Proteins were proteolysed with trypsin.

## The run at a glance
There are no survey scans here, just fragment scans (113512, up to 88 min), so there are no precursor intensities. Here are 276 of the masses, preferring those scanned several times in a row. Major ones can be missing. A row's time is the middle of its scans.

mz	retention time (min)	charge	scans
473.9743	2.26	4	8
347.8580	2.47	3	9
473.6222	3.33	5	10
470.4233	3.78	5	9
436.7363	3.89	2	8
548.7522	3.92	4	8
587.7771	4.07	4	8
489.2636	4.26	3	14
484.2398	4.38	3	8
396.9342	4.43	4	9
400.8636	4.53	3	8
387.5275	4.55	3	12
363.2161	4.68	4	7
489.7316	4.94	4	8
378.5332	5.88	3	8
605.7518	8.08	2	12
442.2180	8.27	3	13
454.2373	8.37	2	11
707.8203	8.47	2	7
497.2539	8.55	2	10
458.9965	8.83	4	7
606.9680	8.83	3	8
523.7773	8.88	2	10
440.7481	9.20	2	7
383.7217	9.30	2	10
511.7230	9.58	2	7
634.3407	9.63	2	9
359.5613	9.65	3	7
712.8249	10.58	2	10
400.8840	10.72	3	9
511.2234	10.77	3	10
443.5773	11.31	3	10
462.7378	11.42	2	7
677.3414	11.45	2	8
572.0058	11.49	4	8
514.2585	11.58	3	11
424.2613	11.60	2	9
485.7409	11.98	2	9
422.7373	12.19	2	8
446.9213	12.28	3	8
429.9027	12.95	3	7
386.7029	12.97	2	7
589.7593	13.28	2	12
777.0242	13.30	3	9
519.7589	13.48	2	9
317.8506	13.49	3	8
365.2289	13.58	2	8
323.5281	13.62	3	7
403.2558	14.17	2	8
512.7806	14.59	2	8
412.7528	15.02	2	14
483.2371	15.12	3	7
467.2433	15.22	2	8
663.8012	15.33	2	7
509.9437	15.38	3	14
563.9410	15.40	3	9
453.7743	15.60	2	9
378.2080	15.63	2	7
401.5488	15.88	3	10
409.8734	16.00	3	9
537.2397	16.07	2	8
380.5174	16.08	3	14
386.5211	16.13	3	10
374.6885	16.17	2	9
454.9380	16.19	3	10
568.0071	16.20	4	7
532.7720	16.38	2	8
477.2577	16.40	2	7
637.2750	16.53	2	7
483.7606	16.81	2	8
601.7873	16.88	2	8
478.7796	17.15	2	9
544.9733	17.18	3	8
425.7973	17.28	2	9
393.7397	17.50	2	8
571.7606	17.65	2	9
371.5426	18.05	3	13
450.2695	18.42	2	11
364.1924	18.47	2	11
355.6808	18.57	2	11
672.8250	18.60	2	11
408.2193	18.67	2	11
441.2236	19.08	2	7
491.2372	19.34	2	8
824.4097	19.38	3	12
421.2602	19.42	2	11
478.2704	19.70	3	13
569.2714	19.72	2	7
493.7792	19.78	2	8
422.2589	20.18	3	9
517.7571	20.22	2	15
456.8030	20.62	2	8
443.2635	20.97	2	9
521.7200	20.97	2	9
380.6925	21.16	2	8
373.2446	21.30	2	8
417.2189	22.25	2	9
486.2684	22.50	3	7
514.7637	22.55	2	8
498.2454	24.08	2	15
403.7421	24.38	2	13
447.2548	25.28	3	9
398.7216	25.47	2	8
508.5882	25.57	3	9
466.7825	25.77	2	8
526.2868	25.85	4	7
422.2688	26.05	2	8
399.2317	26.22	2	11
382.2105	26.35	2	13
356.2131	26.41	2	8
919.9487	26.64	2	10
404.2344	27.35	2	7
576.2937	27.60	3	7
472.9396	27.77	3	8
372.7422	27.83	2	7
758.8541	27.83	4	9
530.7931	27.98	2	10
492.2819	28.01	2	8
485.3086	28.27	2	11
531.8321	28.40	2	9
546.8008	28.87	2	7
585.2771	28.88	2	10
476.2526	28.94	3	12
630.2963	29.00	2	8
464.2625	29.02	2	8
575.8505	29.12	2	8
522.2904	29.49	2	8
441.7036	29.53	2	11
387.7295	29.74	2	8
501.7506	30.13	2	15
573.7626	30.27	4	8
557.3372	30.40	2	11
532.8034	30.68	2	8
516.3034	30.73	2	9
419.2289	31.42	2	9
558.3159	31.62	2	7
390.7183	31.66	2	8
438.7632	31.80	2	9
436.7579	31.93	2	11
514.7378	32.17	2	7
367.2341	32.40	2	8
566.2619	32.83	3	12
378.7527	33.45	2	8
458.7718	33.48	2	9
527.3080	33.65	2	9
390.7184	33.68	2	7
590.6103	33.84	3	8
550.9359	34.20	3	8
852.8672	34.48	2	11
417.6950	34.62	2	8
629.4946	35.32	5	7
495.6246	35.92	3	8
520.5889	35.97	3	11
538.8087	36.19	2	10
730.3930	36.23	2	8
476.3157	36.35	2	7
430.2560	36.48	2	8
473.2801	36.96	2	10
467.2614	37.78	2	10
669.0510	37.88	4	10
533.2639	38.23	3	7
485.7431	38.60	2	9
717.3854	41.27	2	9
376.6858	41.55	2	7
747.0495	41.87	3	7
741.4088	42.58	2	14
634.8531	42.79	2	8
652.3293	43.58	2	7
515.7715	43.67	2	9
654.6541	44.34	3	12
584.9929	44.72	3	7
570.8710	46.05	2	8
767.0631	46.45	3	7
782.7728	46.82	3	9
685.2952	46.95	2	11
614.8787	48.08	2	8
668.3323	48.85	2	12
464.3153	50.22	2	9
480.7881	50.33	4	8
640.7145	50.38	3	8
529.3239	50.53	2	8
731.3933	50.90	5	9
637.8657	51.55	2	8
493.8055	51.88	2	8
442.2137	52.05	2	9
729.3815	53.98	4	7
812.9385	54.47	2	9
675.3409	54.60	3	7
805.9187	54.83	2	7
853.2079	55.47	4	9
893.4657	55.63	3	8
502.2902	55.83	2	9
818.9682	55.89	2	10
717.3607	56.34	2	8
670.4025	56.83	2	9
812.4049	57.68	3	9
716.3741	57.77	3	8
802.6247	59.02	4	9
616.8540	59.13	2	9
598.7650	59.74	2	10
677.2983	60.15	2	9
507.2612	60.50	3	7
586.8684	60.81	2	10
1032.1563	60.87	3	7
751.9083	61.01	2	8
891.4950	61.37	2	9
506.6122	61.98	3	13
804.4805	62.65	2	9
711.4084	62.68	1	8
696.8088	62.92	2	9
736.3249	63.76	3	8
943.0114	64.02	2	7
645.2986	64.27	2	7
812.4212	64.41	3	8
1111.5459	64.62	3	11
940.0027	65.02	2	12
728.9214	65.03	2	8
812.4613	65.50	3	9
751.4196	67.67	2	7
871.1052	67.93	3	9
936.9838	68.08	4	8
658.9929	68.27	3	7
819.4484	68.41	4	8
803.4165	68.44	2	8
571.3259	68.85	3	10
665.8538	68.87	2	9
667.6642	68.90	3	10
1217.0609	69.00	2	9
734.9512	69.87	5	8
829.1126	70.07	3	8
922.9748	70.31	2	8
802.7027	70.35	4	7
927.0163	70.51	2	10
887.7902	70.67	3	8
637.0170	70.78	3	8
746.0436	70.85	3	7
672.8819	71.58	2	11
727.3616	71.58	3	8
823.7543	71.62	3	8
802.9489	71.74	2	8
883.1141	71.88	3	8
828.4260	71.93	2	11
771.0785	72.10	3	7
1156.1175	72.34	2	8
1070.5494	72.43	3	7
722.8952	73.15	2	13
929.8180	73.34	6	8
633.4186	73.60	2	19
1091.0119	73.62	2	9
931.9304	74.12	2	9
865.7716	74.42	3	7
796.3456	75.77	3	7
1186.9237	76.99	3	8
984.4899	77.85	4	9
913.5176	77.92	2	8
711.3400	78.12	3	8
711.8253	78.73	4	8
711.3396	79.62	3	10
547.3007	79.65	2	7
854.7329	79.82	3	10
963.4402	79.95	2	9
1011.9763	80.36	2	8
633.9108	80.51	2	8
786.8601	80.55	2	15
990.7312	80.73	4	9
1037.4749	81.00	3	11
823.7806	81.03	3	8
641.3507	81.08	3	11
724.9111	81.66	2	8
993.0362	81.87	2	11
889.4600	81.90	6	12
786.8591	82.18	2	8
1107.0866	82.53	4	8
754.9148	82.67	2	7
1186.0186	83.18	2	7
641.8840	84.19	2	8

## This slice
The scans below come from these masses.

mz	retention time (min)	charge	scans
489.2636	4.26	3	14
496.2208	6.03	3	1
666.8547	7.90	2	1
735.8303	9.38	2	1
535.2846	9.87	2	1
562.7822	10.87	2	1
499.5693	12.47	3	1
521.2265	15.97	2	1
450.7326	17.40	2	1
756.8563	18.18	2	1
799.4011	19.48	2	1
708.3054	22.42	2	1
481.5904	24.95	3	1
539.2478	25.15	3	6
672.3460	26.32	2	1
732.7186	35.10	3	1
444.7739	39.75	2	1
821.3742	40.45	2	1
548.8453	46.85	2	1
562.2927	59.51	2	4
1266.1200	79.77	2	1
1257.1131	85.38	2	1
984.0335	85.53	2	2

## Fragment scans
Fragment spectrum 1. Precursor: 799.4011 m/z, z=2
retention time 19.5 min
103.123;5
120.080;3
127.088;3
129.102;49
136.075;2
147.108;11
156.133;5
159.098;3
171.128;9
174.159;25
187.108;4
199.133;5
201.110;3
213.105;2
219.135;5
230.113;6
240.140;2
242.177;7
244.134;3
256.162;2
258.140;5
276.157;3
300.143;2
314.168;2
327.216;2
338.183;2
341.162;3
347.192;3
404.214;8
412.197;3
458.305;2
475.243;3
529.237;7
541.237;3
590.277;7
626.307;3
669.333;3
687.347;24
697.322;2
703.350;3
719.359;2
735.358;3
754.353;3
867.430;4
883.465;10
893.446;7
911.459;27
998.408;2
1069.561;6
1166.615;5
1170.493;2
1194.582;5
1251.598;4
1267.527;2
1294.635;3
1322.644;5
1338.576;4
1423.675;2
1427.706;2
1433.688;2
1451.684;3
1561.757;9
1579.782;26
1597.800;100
Sequence: QERDPATLPWGAEK
ID confidence: 0.99
Ion assignments:
- p, 1597.800
- y1-H2O, 129.102
- b8, 911.459
- y6, 687.347
- y8-H2O, 883.465
- y4, 404.214
- b4, 529.237
- b8-H2O, 893.446
- a2, 230.113
- y10, 1069.561
- b10, 1194.582
- b12, 1322.644
- y2-H2O, 258.140
- b11, 1251.598
- PWGAE internal, 541.237
- PWG internal, 341.162
- y6-H2O, 669.333
- b13, 1451.684
- y2, 276.157
- y13^2, 735.358
- b11^2, 626.307
- PWGA internal, 412.197
- y3, 347.192
- b6, 697.322
- b13-H2O, 1433.688

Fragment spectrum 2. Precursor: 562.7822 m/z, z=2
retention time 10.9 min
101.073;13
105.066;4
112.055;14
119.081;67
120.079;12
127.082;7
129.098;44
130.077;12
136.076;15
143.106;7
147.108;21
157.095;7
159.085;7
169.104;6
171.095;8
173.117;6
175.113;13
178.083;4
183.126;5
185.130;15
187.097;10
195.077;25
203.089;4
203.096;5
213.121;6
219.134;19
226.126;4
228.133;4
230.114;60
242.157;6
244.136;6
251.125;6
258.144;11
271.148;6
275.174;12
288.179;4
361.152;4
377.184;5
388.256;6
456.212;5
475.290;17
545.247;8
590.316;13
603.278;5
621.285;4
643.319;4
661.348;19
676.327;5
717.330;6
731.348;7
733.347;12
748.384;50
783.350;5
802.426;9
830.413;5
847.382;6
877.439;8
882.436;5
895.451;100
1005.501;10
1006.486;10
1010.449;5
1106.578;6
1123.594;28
Sequence: TQFSADSLQK
ID confidence: 0.99
Ion assignments:
- y8, 895.451
- b2, 230.114
- y7, 748.384
- y6, 661.348
- y4, 475.290
- y5, 590.316
- F immonium, 120.079
- y2, 275.174
- y2-NH3, 258.144
- y9-NH3, 1006.486
- y9-H2O, 1005.501
- y8-H2O, 877.439
- y7-NH3, 731.348
- y3, 388.256
- b3, 377.184

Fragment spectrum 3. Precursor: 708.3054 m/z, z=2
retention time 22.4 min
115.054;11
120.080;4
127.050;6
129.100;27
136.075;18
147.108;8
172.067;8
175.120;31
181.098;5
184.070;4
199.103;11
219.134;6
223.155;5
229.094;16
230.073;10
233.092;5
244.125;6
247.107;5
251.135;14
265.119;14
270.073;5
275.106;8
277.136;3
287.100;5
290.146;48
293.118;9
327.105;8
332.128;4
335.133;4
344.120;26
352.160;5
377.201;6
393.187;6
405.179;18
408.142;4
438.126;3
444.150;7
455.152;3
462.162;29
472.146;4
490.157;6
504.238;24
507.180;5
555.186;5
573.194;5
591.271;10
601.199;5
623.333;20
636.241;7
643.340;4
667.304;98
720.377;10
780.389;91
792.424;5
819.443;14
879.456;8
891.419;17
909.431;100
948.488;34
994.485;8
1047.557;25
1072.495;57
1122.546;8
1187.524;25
Sequence: GGNDYEIYVDDR
ID confidence: 0.99
Ion assignments:
- y7, 909.431
- y5, 667.304
- y6, 780.389
- y8, 1072.495
- y2, 290.146
- y1, 175.120
- b4, 344.120
- y9, 1187.524
- y4, 504.238
- Y immonium, 136.075
- y7-H2O, 891.419
- b3, 229.094
- b5-NH3, 490.157
- b5, 507.180
- GND internal, 287.100
- DYE internal, 408.142

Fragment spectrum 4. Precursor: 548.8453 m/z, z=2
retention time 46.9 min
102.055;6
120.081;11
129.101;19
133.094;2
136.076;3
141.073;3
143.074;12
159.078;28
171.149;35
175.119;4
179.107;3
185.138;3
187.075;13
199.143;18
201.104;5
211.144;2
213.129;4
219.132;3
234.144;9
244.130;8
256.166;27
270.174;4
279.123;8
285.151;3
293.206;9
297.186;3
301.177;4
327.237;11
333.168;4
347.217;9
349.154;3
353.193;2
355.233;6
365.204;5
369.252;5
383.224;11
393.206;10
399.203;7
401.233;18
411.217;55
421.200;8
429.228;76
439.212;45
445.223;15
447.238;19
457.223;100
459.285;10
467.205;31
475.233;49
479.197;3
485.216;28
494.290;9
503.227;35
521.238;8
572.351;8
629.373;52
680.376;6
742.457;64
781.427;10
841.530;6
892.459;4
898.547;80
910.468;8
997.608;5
Sequence: VVGVLGLGGIGR
ID confidence: 0.99
Ion assignments:
- y10, 898.547
- y8, 742.457
- y7, 629.373
- a2, 171.149
- b3, 256.166
- b2, 199.143
- a4, 327.237
- y6, 572.351
- b4, 355.233
- y9, 841.530
- VGVL internal, 369.252
- y11, 997.608
- y1, 175.119

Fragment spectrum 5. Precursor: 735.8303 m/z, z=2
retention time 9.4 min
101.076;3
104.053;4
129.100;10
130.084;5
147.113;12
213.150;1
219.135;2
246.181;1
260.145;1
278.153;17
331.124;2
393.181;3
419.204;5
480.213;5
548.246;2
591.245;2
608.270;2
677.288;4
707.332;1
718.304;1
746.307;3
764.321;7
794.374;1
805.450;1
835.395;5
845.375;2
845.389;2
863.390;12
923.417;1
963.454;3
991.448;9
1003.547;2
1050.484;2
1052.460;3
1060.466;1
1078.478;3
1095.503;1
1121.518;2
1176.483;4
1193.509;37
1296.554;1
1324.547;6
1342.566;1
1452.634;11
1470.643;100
Sequence: RFDEESVQSDMK
ID confidence: 0.99
Ion assignments:
- b10, 1193.509
- y2, 278.153
- b7, 863.390
- y1, 147.113
- b8, 991.448
- b6, 764.321
- b11, 1324.547
- y4, 480.213
- a7, 835.395
- b3, 419.204
- b10-NH3, 1176.483
- M immonium, 104.053
- b5, 677.288
- b9, 1078.478
- b6-H2O, 746.307
- a8, 963.454
- y3, 393.181
- y9, 1052.460
- y5, 608.270
- a9, 1050.484
- b4, 548.246
- b7-H2O, 845.375
- y5-NH3, 591.245
- QSD internal, 331.124
- y2-H2O, 260.145
- y7, 794.374
- y8, 923.417
- a11, 1296.554
- b9-H2O, 1060.466

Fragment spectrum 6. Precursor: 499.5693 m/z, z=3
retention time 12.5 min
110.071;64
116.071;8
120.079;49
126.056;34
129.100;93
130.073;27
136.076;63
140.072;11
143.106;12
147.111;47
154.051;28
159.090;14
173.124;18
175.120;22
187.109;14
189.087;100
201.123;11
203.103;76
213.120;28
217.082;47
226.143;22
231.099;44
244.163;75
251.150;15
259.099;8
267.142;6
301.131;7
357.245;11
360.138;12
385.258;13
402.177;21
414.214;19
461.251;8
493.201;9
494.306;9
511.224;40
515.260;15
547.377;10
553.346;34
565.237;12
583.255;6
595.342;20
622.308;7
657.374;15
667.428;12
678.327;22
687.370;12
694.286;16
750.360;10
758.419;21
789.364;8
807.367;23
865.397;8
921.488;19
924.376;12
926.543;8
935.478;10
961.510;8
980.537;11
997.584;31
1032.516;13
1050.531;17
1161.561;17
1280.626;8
Sequence: SETEEYTYHIPK
ID confidence: 0.99
Ion assignments:
- a2, 189.087
- y2, 244.163
- H immonium, 110.071
- Y immonium, 136.076
- y1, 147.111
- b2, 217.082
- TYH internal, 402.177
- y6, 758.419
- YHI internal, 414.214
- y7, 921.488
- y9-H2O, 1161.561
- y8, 1050.531
- TYHI internal, 515.260
- y5, 657.374
- y8-H2O, 1032.516
- ETE internal, 360.138
- YTYH internal, 565.237
- y3, 357.245
- y4, 494.306
- y7^2, 461.251
- y10, 1280.626

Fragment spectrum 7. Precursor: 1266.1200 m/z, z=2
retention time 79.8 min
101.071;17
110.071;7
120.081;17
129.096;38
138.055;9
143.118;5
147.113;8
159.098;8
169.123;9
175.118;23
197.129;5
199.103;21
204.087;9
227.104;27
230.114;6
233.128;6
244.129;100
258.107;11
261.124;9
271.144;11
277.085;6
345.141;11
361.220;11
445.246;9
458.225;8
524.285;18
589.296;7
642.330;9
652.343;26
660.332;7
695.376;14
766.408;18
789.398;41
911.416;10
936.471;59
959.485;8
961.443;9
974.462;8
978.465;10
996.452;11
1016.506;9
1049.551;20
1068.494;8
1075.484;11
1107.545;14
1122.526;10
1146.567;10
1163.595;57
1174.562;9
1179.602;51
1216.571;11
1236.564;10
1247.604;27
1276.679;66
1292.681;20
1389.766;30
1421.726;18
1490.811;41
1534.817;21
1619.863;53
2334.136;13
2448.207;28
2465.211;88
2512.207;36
Sequence: MSQM[+15.9949]ESSIETIINIFHQYSVR selected as M+2
ID confidence: 0.85
Other possibilities: M[+15.9949]SQMESSIETIINIFHQYSVR selected as M+2 (confidence 0.15)
The site of the modification is ambiguous.
Ion assignments, taking the likeliest candidate:
- y10, 1276.679
- y7, 936.471
- y9, 1163.595
- y13, 1619.863
- y12, 1490.811
- y6, 789.398
- y11, 1389.766
- y5, 652.343
- y1, 175.118
- y8, 1049.551
- y4, 524.285
- F immonium, 120.081
- Q immonium, 101.071
- y11^2, 695.376
- y3, 361.220
- y9-NH3, 1146.567
- H immonium, 110.071

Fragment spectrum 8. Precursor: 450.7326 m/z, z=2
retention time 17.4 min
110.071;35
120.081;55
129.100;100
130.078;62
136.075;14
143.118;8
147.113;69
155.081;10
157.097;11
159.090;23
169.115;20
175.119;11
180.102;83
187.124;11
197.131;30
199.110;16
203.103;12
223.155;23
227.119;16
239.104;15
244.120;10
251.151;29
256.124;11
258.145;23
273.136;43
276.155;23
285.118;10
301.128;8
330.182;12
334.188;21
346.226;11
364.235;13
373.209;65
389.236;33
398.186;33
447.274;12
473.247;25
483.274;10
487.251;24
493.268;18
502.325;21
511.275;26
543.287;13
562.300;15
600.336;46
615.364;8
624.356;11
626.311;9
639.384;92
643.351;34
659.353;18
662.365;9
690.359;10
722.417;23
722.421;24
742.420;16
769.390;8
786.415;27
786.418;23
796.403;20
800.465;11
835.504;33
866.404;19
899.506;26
Sequence: NWLNPEK
ID confidence: 0.99
Ion assignments:
- y1, 147.113
- y3, 373.209
- y5, 600.336
- a2, 273.136
- y6, 786.415
- y4, 487.251
- W immonium, 159.090
- y2, 276.155
- y2-H2O, 258.145
- y6-NH3, 769.390
- b2, 301.128

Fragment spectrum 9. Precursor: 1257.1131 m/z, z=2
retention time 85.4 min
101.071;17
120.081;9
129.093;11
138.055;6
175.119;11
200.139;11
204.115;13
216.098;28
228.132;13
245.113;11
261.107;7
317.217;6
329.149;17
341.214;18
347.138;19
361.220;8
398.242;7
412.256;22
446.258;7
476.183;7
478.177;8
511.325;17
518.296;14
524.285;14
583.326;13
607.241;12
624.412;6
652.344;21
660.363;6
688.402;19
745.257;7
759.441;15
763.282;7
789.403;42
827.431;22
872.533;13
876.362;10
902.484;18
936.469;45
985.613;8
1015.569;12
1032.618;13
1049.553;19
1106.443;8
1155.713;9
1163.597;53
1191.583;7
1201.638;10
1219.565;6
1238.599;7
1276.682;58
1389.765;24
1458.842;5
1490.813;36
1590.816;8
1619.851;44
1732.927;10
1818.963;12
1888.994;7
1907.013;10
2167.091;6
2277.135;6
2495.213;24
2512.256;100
Sequence: MSQMESSIETIINIFHQYSVR
ID confidence: 0.99
Ion assignments:
- y10, 1276.682
- y9, 1163.597
- y7, 936.469
- y13, 1619.851
- y6, 789.403
- y12, 1490.813
- SQ internal, 216.098
- y11, 1389.765
- y5, 652.344
- b3, 347.138
- y8, 1049.553
- Q immonium, 101.071
- y4, 524.285
- y1, 175.119
- y14, 1732.927
- y16, 1907.013
- b8-H2O, 876.362
- F immonium, 120.081
- y3, 361.220
- b10-H2O, 1106.443
- b4, 478.177
- b7-H2O, 763.282
- SQME internal, 476.183
- y20^2, 1191.583
- y16-H2O, 1888.994
- y18, 2167.091
- y19-H2O, 2277.135

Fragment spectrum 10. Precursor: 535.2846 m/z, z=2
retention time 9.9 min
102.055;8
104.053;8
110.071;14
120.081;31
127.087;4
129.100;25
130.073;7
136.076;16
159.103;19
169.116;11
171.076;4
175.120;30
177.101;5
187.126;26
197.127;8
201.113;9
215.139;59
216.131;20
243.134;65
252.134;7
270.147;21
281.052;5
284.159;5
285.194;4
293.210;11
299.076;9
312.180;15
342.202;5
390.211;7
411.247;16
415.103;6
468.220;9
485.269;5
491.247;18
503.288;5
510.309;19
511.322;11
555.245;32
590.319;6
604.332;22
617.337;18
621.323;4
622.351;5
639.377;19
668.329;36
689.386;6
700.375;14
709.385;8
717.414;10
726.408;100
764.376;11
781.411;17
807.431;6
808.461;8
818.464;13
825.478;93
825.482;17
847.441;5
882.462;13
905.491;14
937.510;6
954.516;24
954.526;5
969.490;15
Sequence: VSTLLSSSM[+15.9949]K selected as M+1
ID confidence: 0.99
Ion assignments:
- y6, 668.329
- y5, 555.245
- y6-CH4SO, 604.332
- b3-H2O, 270.147
- y5-CH4SO, 491.247
- y7, 781.411
- y9, 969.490
- y9-CH4SO, 905.491
- y8-CH4SO, 818.464
- y8, 882.462
- y7-NH3, 764.376
- y7-CH4SO, 717.414
- y4, 468.220
- M immonium, 104.053

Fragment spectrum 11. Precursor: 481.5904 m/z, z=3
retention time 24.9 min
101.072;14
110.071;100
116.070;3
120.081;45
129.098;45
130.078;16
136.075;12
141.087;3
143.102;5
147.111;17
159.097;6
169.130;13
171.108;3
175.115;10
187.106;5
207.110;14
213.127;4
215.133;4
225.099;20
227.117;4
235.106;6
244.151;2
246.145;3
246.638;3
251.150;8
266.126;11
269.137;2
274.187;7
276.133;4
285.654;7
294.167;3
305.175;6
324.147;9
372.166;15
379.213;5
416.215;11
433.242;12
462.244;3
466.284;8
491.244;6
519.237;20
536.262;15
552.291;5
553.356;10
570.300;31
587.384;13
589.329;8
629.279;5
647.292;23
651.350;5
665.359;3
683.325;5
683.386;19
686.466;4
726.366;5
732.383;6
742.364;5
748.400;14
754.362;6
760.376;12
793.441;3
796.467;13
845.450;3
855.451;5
Sequence: HSFFQLIHQGTK
ID confidence: 0.50
Other possibilities: HSFFQLLHQGTK (confidence 0.50)
The I/L forms fit the peaks equally well.
Ion assignments, taking the likeliest candidate:
- H immonium, 110.071
- F immonium, 120.081
- y5, 570.300
- b5, 647.292
- b2, 225.099
- b4, 519.237
- y6, 683.386
- y1, 147.111
- b3, 372.166
- Q immonium, 101.072
- y7, 796.467
- b6, 760.376
- y4, 433.242
- HQ internal, 266.126
- y4-NH3, 416.215
- b5^2, 324.147
- IH internal, 251.150
- y5^2, 285.654
- SF internal, 235.106
- a6, 732.383
- y5-H2O, 552.291
- b6-H2O, 742.364
- b7-H2O, 855.451
- b5-H2O, 629.279
- FQ internal, 276.133
- y2-NH3^2, 116.070

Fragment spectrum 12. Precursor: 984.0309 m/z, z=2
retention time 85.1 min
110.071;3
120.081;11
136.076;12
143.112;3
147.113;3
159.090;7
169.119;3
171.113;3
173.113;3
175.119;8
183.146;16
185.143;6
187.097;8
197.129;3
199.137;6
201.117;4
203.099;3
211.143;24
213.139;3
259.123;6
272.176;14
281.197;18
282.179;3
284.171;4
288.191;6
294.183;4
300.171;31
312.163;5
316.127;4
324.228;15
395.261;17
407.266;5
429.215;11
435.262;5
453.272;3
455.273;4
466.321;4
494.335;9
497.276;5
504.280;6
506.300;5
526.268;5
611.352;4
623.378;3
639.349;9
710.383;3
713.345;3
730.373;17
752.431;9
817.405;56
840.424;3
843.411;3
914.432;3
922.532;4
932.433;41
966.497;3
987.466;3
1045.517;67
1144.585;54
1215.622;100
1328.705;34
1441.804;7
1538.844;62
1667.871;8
Sequence: LWEPLIAVLDSPESELR
ID confidence: 0.99
Ion assignments:
- y11, 1215.622
- y9, 1045.517
- y14, 1538.844
- y7, 817.405
- y10, 1144.585
- y8, 932.433
- y12, 1328.705
- b2, 300.171
- PL internal, 211.143
- y6, 730.373
- PLI internal, 324.228
- a2, 272.176
- b3, 429.215
- PLIAV internal, 494.335
- b6, 752.431
- b5, 639.349
- y15, 1667.871
- y1, 175.119
- W immonium, 159.090
- y13, 1441.804
- y4, 504.280
- b4, 526.268
- WE internal, 316.127
- b8, 922.532
- a5, 611.352
- EPLI internal, 453.272
- y6-NH3, 713.345
- AV internal, 171.113

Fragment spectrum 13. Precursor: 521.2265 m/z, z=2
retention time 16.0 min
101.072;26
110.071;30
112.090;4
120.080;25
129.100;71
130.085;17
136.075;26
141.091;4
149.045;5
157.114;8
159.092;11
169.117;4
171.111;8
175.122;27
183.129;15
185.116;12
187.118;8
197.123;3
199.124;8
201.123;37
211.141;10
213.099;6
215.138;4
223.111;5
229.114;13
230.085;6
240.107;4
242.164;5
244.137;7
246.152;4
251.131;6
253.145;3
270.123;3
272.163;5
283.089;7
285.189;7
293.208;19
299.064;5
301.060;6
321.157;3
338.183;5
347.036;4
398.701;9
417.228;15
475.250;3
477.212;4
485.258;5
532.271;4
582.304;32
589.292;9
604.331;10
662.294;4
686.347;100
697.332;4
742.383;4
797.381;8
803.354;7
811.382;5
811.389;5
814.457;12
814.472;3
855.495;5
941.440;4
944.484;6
Sequence: DNNDPFYR selected as M+1
ID confidence: 0.90
Ion assignments:
- y4, 582.304
- y1, 175.122
- Y immonium, 136.075
- F immonium, 120.080
- y2, 338.183
- y6, 811.382
- y3, 485.258
- y5, 697.332
- y2-NH3, 321.157

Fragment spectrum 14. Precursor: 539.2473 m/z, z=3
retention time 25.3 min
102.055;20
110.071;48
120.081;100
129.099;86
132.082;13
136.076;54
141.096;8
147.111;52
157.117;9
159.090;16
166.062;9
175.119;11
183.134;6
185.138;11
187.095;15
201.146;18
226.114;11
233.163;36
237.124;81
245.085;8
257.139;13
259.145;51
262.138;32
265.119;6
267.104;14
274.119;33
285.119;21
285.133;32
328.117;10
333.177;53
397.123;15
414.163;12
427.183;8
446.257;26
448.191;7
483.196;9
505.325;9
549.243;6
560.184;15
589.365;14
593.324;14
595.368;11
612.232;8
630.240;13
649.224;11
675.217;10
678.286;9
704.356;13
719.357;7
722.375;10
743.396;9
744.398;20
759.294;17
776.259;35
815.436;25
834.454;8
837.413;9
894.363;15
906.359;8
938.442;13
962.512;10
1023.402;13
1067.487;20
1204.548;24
Sequence: TYFHETDEFIADK
ID confidence: 0.99
Ion assignments:
- F immonium, 120.081
- a2, 237.124
- Y immonium, 136.076
- y3, 333.177
- y1, 147.111
- H immonium, 110.071
- y2, 262.138
- FH internal, 285.133
- y4, 446.257
- y10, 1204.548
- y9, 1067.487
- E immonium, 102.055
- b7, 894.363
- y5, 593.324
- y8, 938.442
- b8, 1023.402
- FH-CO internal, 257.139
- y6-H2O, 704.356
- y6, 722.375
- y7, 837.413
- b5, 678.286
- b2, 265.119
- b4, 549.243

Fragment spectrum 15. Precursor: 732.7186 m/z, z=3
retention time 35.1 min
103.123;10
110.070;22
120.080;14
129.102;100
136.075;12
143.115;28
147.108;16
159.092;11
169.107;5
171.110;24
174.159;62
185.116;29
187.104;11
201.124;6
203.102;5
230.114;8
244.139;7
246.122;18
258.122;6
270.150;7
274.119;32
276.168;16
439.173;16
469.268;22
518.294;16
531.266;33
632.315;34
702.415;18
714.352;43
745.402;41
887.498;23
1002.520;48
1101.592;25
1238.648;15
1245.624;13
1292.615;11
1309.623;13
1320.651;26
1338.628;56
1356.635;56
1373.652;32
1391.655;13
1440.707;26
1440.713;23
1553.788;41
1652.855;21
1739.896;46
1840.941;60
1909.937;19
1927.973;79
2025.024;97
Sequence: VAPSTSVISDHVDNAAILETR selected as M+1
ID confidence: 0.99
Ion assignments:
- y19, 2025.024
- y18, 1927.973
- y17, 1840.941
- y9, 1002.520
- y16, 1739.896
- y14, 1553.788
- a2, 143.115
- y13, 1440.707
- y10, 1101.592
- y8, 887.498
- H immonium, 110.070
- y15, 1652.855
- y6, 702.415
- y2, 276.168
- y4, 518.294
- y11, 1238.648
- IS internal, 201.124

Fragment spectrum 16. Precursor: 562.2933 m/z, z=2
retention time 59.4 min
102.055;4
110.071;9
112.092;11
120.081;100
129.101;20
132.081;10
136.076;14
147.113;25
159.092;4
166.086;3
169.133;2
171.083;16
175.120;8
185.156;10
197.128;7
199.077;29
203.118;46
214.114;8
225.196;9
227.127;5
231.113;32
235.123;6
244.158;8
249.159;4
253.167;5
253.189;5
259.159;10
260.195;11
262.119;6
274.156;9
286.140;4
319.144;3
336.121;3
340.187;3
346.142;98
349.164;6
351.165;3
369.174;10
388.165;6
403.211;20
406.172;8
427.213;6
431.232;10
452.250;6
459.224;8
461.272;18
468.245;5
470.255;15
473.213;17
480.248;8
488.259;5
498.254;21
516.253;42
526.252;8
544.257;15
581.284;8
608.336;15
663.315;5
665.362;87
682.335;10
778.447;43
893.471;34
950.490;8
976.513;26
Sequence: [+26.0157]-FGDLGFNSLK
ID confidence: 0.85
Ion assignments:
- F immonium, 120.081
- b3, 346.142
- y6, 665.362
- a2, 203.118
- y7, 778.447
- y8, 893.471
- b2, 231.113
- y1, 147.113
- y1-H2O, 129.101
- y4, 461.272
- y5, 608.336
- y2, 260.195
- a4, 431.232
- y9, 950.490
- b4, 459.224
- GFNS internal, 406.172
- FN internal, 262.119
- b6, 663.315
- GDL internal, 286.140

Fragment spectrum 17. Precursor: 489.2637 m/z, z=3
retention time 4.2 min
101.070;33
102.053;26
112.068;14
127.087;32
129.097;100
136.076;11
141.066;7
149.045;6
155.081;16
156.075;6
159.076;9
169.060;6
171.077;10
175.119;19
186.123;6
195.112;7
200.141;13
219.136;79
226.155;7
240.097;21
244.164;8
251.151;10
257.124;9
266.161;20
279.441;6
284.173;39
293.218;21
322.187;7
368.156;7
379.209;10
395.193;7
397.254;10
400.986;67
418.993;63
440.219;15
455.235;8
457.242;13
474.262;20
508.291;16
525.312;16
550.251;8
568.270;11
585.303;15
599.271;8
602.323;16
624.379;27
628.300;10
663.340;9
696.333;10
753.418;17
Sequence: KAEQQQEVQIHK
ID confidence: 0.99
Ion assignments:
- y2, 284.173
- Q immonium, 101.070
- y5, 624.379
- y2-H2O, 266.161
- y6, 753.418
- y4, 525.312
- y4-NH3, 508.291
- b4-NH3, 440.219
- b5, 585.303
- b4, 457.242
- b2, 200.141
- b5-NH3, 568.270
- y3, 397.254
- QIH internal, 379.209
- b6-NH3, 696.333

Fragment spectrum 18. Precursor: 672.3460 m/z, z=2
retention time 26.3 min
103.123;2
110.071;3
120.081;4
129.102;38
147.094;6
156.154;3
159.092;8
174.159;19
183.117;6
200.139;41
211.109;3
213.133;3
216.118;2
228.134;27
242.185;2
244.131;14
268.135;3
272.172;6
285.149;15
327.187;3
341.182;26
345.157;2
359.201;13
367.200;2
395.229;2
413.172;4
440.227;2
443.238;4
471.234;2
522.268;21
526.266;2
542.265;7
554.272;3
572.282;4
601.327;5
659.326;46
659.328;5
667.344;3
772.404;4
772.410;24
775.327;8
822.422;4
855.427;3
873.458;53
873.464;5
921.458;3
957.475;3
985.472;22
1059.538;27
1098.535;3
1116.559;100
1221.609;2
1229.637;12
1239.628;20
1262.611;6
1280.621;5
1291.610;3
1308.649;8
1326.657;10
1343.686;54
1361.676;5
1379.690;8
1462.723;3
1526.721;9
Sequence: NLGWTIHYSPR
ID confidence: 0.99
Ion assignments:
- y9, 1116.559
- p, 1343.686
- y7, 873.458
- y5, 659.326
- a2, 200.139
- b2, 228.134
- y8, 1059.538
- y6, 772.410
- y4, 522.268
- y3, 359.201
- y10, 1229.637
- W immonium, 159.092
- y2, 272.172
- b7, 822.422
- b5, 572.282
- a4, 443.238
- b2-NH3, 211.109
- b5-H2O, 554.272
- H immonium, 110.071
- GWT internal, 345.157
- b4, 471.234

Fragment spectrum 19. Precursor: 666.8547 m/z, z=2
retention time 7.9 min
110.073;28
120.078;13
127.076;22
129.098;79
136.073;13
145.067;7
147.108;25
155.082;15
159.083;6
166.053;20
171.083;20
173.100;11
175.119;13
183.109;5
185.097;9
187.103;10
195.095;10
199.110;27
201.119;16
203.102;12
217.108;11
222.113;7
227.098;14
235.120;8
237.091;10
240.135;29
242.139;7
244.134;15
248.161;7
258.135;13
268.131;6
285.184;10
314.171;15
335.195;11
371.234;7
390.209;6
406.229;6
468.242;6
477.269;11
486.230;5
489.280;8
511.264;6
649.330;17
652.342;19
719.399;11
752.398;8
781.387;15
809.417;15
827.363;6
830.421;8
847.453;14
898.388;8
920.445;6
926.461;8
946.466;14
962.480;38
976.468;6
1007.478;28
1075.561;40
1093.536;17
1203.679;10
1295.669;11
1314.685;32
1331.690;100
Sequence: EKLDQEIAASTK
ID confidence: 0.99
Ion assignments:
- y10, 1075.561
- y9, 962.480
- b2-H2O, 240.135
- y8, 847.453
- y7, 719.399
- y3, 335.195
- y5, 477.269
- y11, 1203.679
- y8-NH3, 830.421
- b3, 371.234
- y2, 248.161
- y4, 406.229
- b4-H2O, 468.242

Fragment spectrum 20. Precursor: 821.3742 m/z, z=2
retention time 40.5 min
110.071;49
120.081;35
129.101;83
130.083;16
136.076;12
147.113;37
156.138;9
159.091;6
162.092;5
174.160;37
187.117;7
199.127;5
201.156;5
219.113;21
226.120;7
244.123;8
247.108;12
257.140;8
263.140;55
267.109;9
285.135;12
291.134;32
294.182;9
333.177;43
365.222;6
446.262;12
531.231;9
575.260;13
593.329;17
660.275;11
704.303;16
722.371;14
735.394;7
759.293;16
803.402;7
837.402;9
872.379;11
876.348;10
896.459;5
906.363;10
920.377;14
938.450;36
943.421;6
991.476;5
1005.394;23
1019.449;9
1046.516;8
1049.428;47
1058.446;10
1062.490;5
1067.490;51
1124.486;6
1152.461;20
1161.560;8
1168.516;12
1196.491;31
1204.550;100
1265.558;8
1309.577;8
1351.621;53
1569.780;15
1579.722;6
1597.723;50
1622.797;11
Compared with scan 14, the neutral mass is about 26.01 Da heavier. The peaks in common include scan 14's y3, y4, y5, y6, y7, y8, y9 and y10. Moved by the same mass: that scan's b2 to 291.134, b4 to 575.260, b5 to 704.303, b7 to 920.377, b8 to 1049.428.
Sequence: [+26.0157]-TYFHETDEFIADK
ID confidence: 0.65
Ion assignments:
- y10, 1204.550
- y1-H2O, 129.101
- a2, 263.140
- y11, 1351.621
- y9, 1067.490
- H immonium, 110.071
- b8, 1049.428
- y3, 333.177
- y1, 147.113
- y8, 938.450
- F immonium, 120.081
- b2, 291.134
- b9, 1196.491
- y5, 593.329
- b5, 704.303
- y6, 722.371
- b7, 920.377
- b4, 575.260
- Y immonium, 136.076
- FH internal, 285.135
- y4, 446.262
- HE internal, 267.109
- y7, 837.402
- b10, 1309.577
- FH-CO internal, 257.140

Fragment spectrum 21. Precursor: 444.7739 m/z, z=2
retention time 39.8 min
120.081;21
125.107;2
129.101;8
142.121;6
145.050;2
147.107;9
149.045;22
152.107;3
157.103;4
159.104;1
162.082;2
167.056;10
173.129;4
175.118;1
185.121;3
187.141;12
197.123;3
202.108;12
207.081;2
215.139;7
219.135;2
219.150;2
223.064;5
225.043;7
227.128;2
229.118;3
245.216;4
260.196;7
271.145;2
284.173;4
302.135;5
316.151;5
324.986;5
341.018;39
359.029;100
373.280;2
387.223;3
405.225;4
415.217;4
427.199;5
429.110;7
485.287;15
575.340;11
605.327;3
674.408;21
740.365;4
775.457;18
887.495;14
Sequence: LTVSDIIK
ID confidence: 0.98
Ion assignments:
- y6, 674.408
- y7, 775.457
- y5, 575.340
- y1-H2O, 129.101
- y2, 260.196
- b2, 215.139
- y3, 373.280

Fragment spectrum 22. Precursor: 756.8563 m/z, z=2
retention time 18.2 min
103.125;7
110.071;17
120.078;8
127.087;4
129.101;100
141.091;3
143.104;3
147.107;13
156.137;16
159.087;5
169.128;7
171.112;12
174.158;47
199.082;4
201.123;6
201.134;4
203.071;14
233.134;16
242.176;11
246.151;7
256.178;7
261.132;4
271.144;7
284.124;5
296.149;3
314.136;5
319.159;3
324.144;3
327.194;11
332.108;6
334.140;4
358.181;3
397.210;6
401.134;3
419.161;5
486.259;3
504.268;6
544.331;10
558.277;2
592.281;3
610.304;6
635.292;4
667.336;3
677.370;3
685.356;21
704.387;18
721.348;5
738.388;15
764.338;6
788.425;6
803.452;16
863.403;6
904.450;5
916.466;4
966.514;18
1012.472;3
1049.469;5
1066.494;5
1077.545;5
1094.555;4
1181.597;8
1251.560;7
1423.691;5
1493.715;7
Sequence: SDESQYVTVEEVK
ID confidence: 0.90
Ion assignments:
- y1-H2O, 129.101
- y8, 966.514
- y6, 704.387
- y7, 803.452
- y10, 1181.597
- b3, 332.108
- y4, 504.268
- y9-NH3, 1077.545
- y9, 1094.555
- y4-H2O, 486.259
- b4-H2O, 401.134

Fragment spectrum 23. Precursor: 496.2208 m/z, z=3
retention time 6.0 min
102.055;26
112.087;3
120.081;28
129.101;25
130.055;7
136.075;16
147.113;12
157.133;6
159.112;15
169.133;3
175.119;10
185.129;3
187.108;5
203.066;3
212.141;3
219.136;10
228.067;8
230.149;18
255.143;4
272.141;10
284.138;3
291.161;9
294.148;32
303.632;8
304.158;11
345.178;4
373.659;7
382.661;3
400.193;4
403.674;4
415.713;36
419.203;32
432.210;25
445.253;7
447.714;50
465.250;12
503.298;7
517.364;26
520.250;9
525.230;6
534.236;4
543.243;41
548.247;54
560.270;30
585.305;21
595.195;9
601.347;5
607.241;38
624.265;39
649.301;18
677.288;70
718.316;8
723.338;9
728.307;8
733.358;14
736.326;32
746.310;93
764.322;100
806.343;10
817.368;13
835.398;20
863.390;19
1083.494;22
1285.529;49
Against scan 5, this peptide measures about 15.99 Da heavier. Shared peaks include that scan's b3, b4, b5, b6, b7 and y1. Moved by the same mass: that scan's y2 to 294.148, y5 to 624.265.
Sequence: RFDEESVQSDM[+15.9949]K
ID confidence: 0.99
Ion assignments:
- b6, 764.322
- b6-H2O, 746.310
- b5, 677.288
- b4, 548.247
- y5, 624.265
- y5-NH3, 607.241
- y2, 294.148
- b3, 419.203
- a6, 736.326
- y5-CH4SO, 560.270
- F immonium, 120.081
- E immonium, 102.055
- y1-H2O, 129.101
- y4-CH4SO, 432.210
- a7, 835.398
- b7, 863.390
- y2-CH4SO, 230.149
- SV-CO internal, 159.112
- y1, 147.113
- a4, 520.250
- y6, 723.338
- y5-H2O^2, 303.632
- b6-H2O^2, 373.659
- SV internal, 187.108
- y3-CH4SO, 345.178
- R-NH3 immonium, 112.087
- SD internal, 203.066
- b6^2, 382.661

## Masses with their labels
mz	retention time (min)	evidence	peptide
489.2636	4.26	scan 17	KAEQQQEVQIHK
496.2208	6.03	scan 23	RFDEESVQSDM[+15.9949]K
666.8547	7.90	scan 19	EKLDQEIAASTK
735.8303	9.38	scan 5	RFDEESVQSDMK
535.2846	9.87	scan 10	VSTLLSSSM[+15.9949]K selected as M+1
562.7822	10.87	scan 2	TQFSADSLQK
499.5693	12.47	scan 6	SETEEYTYHIPK
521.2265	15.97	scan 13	DNNDPFYR selected as M+1
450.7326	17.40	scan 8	NWLNPEK
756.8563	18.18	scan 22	SDESQYVTVEEVK
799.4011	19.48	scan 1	QERDPATLPWGAEK
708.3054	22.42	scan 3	GGNDYEIYVDDR
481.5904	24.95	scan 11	HSFFQLIHQGTK (I or L uncertain)
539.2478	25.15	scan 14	TYFHETDEFIADK
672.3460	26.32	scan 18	NLGWTIHYSPR
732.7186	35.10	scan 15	VAPSTSVISDHVDNAAILETR selected as M+1
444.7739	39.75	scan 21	LTVSDIIK
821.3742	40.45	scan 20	[+26.0157]-TYFHETDEFIADK (uncertain)
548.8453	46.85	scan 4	VVGVLGLGGIGR
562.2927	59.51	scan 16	[+26.0157]-FGDLGFNSLK
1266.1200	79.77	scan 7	MSQM[+15.9949]ESSIETIINIFHQYSVR selected as M+2 (site uncertain)
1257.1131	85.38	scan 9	MSQMESSIETIINIFHQYSVR
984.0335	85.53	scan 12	LWEPLIAVLDSPESELR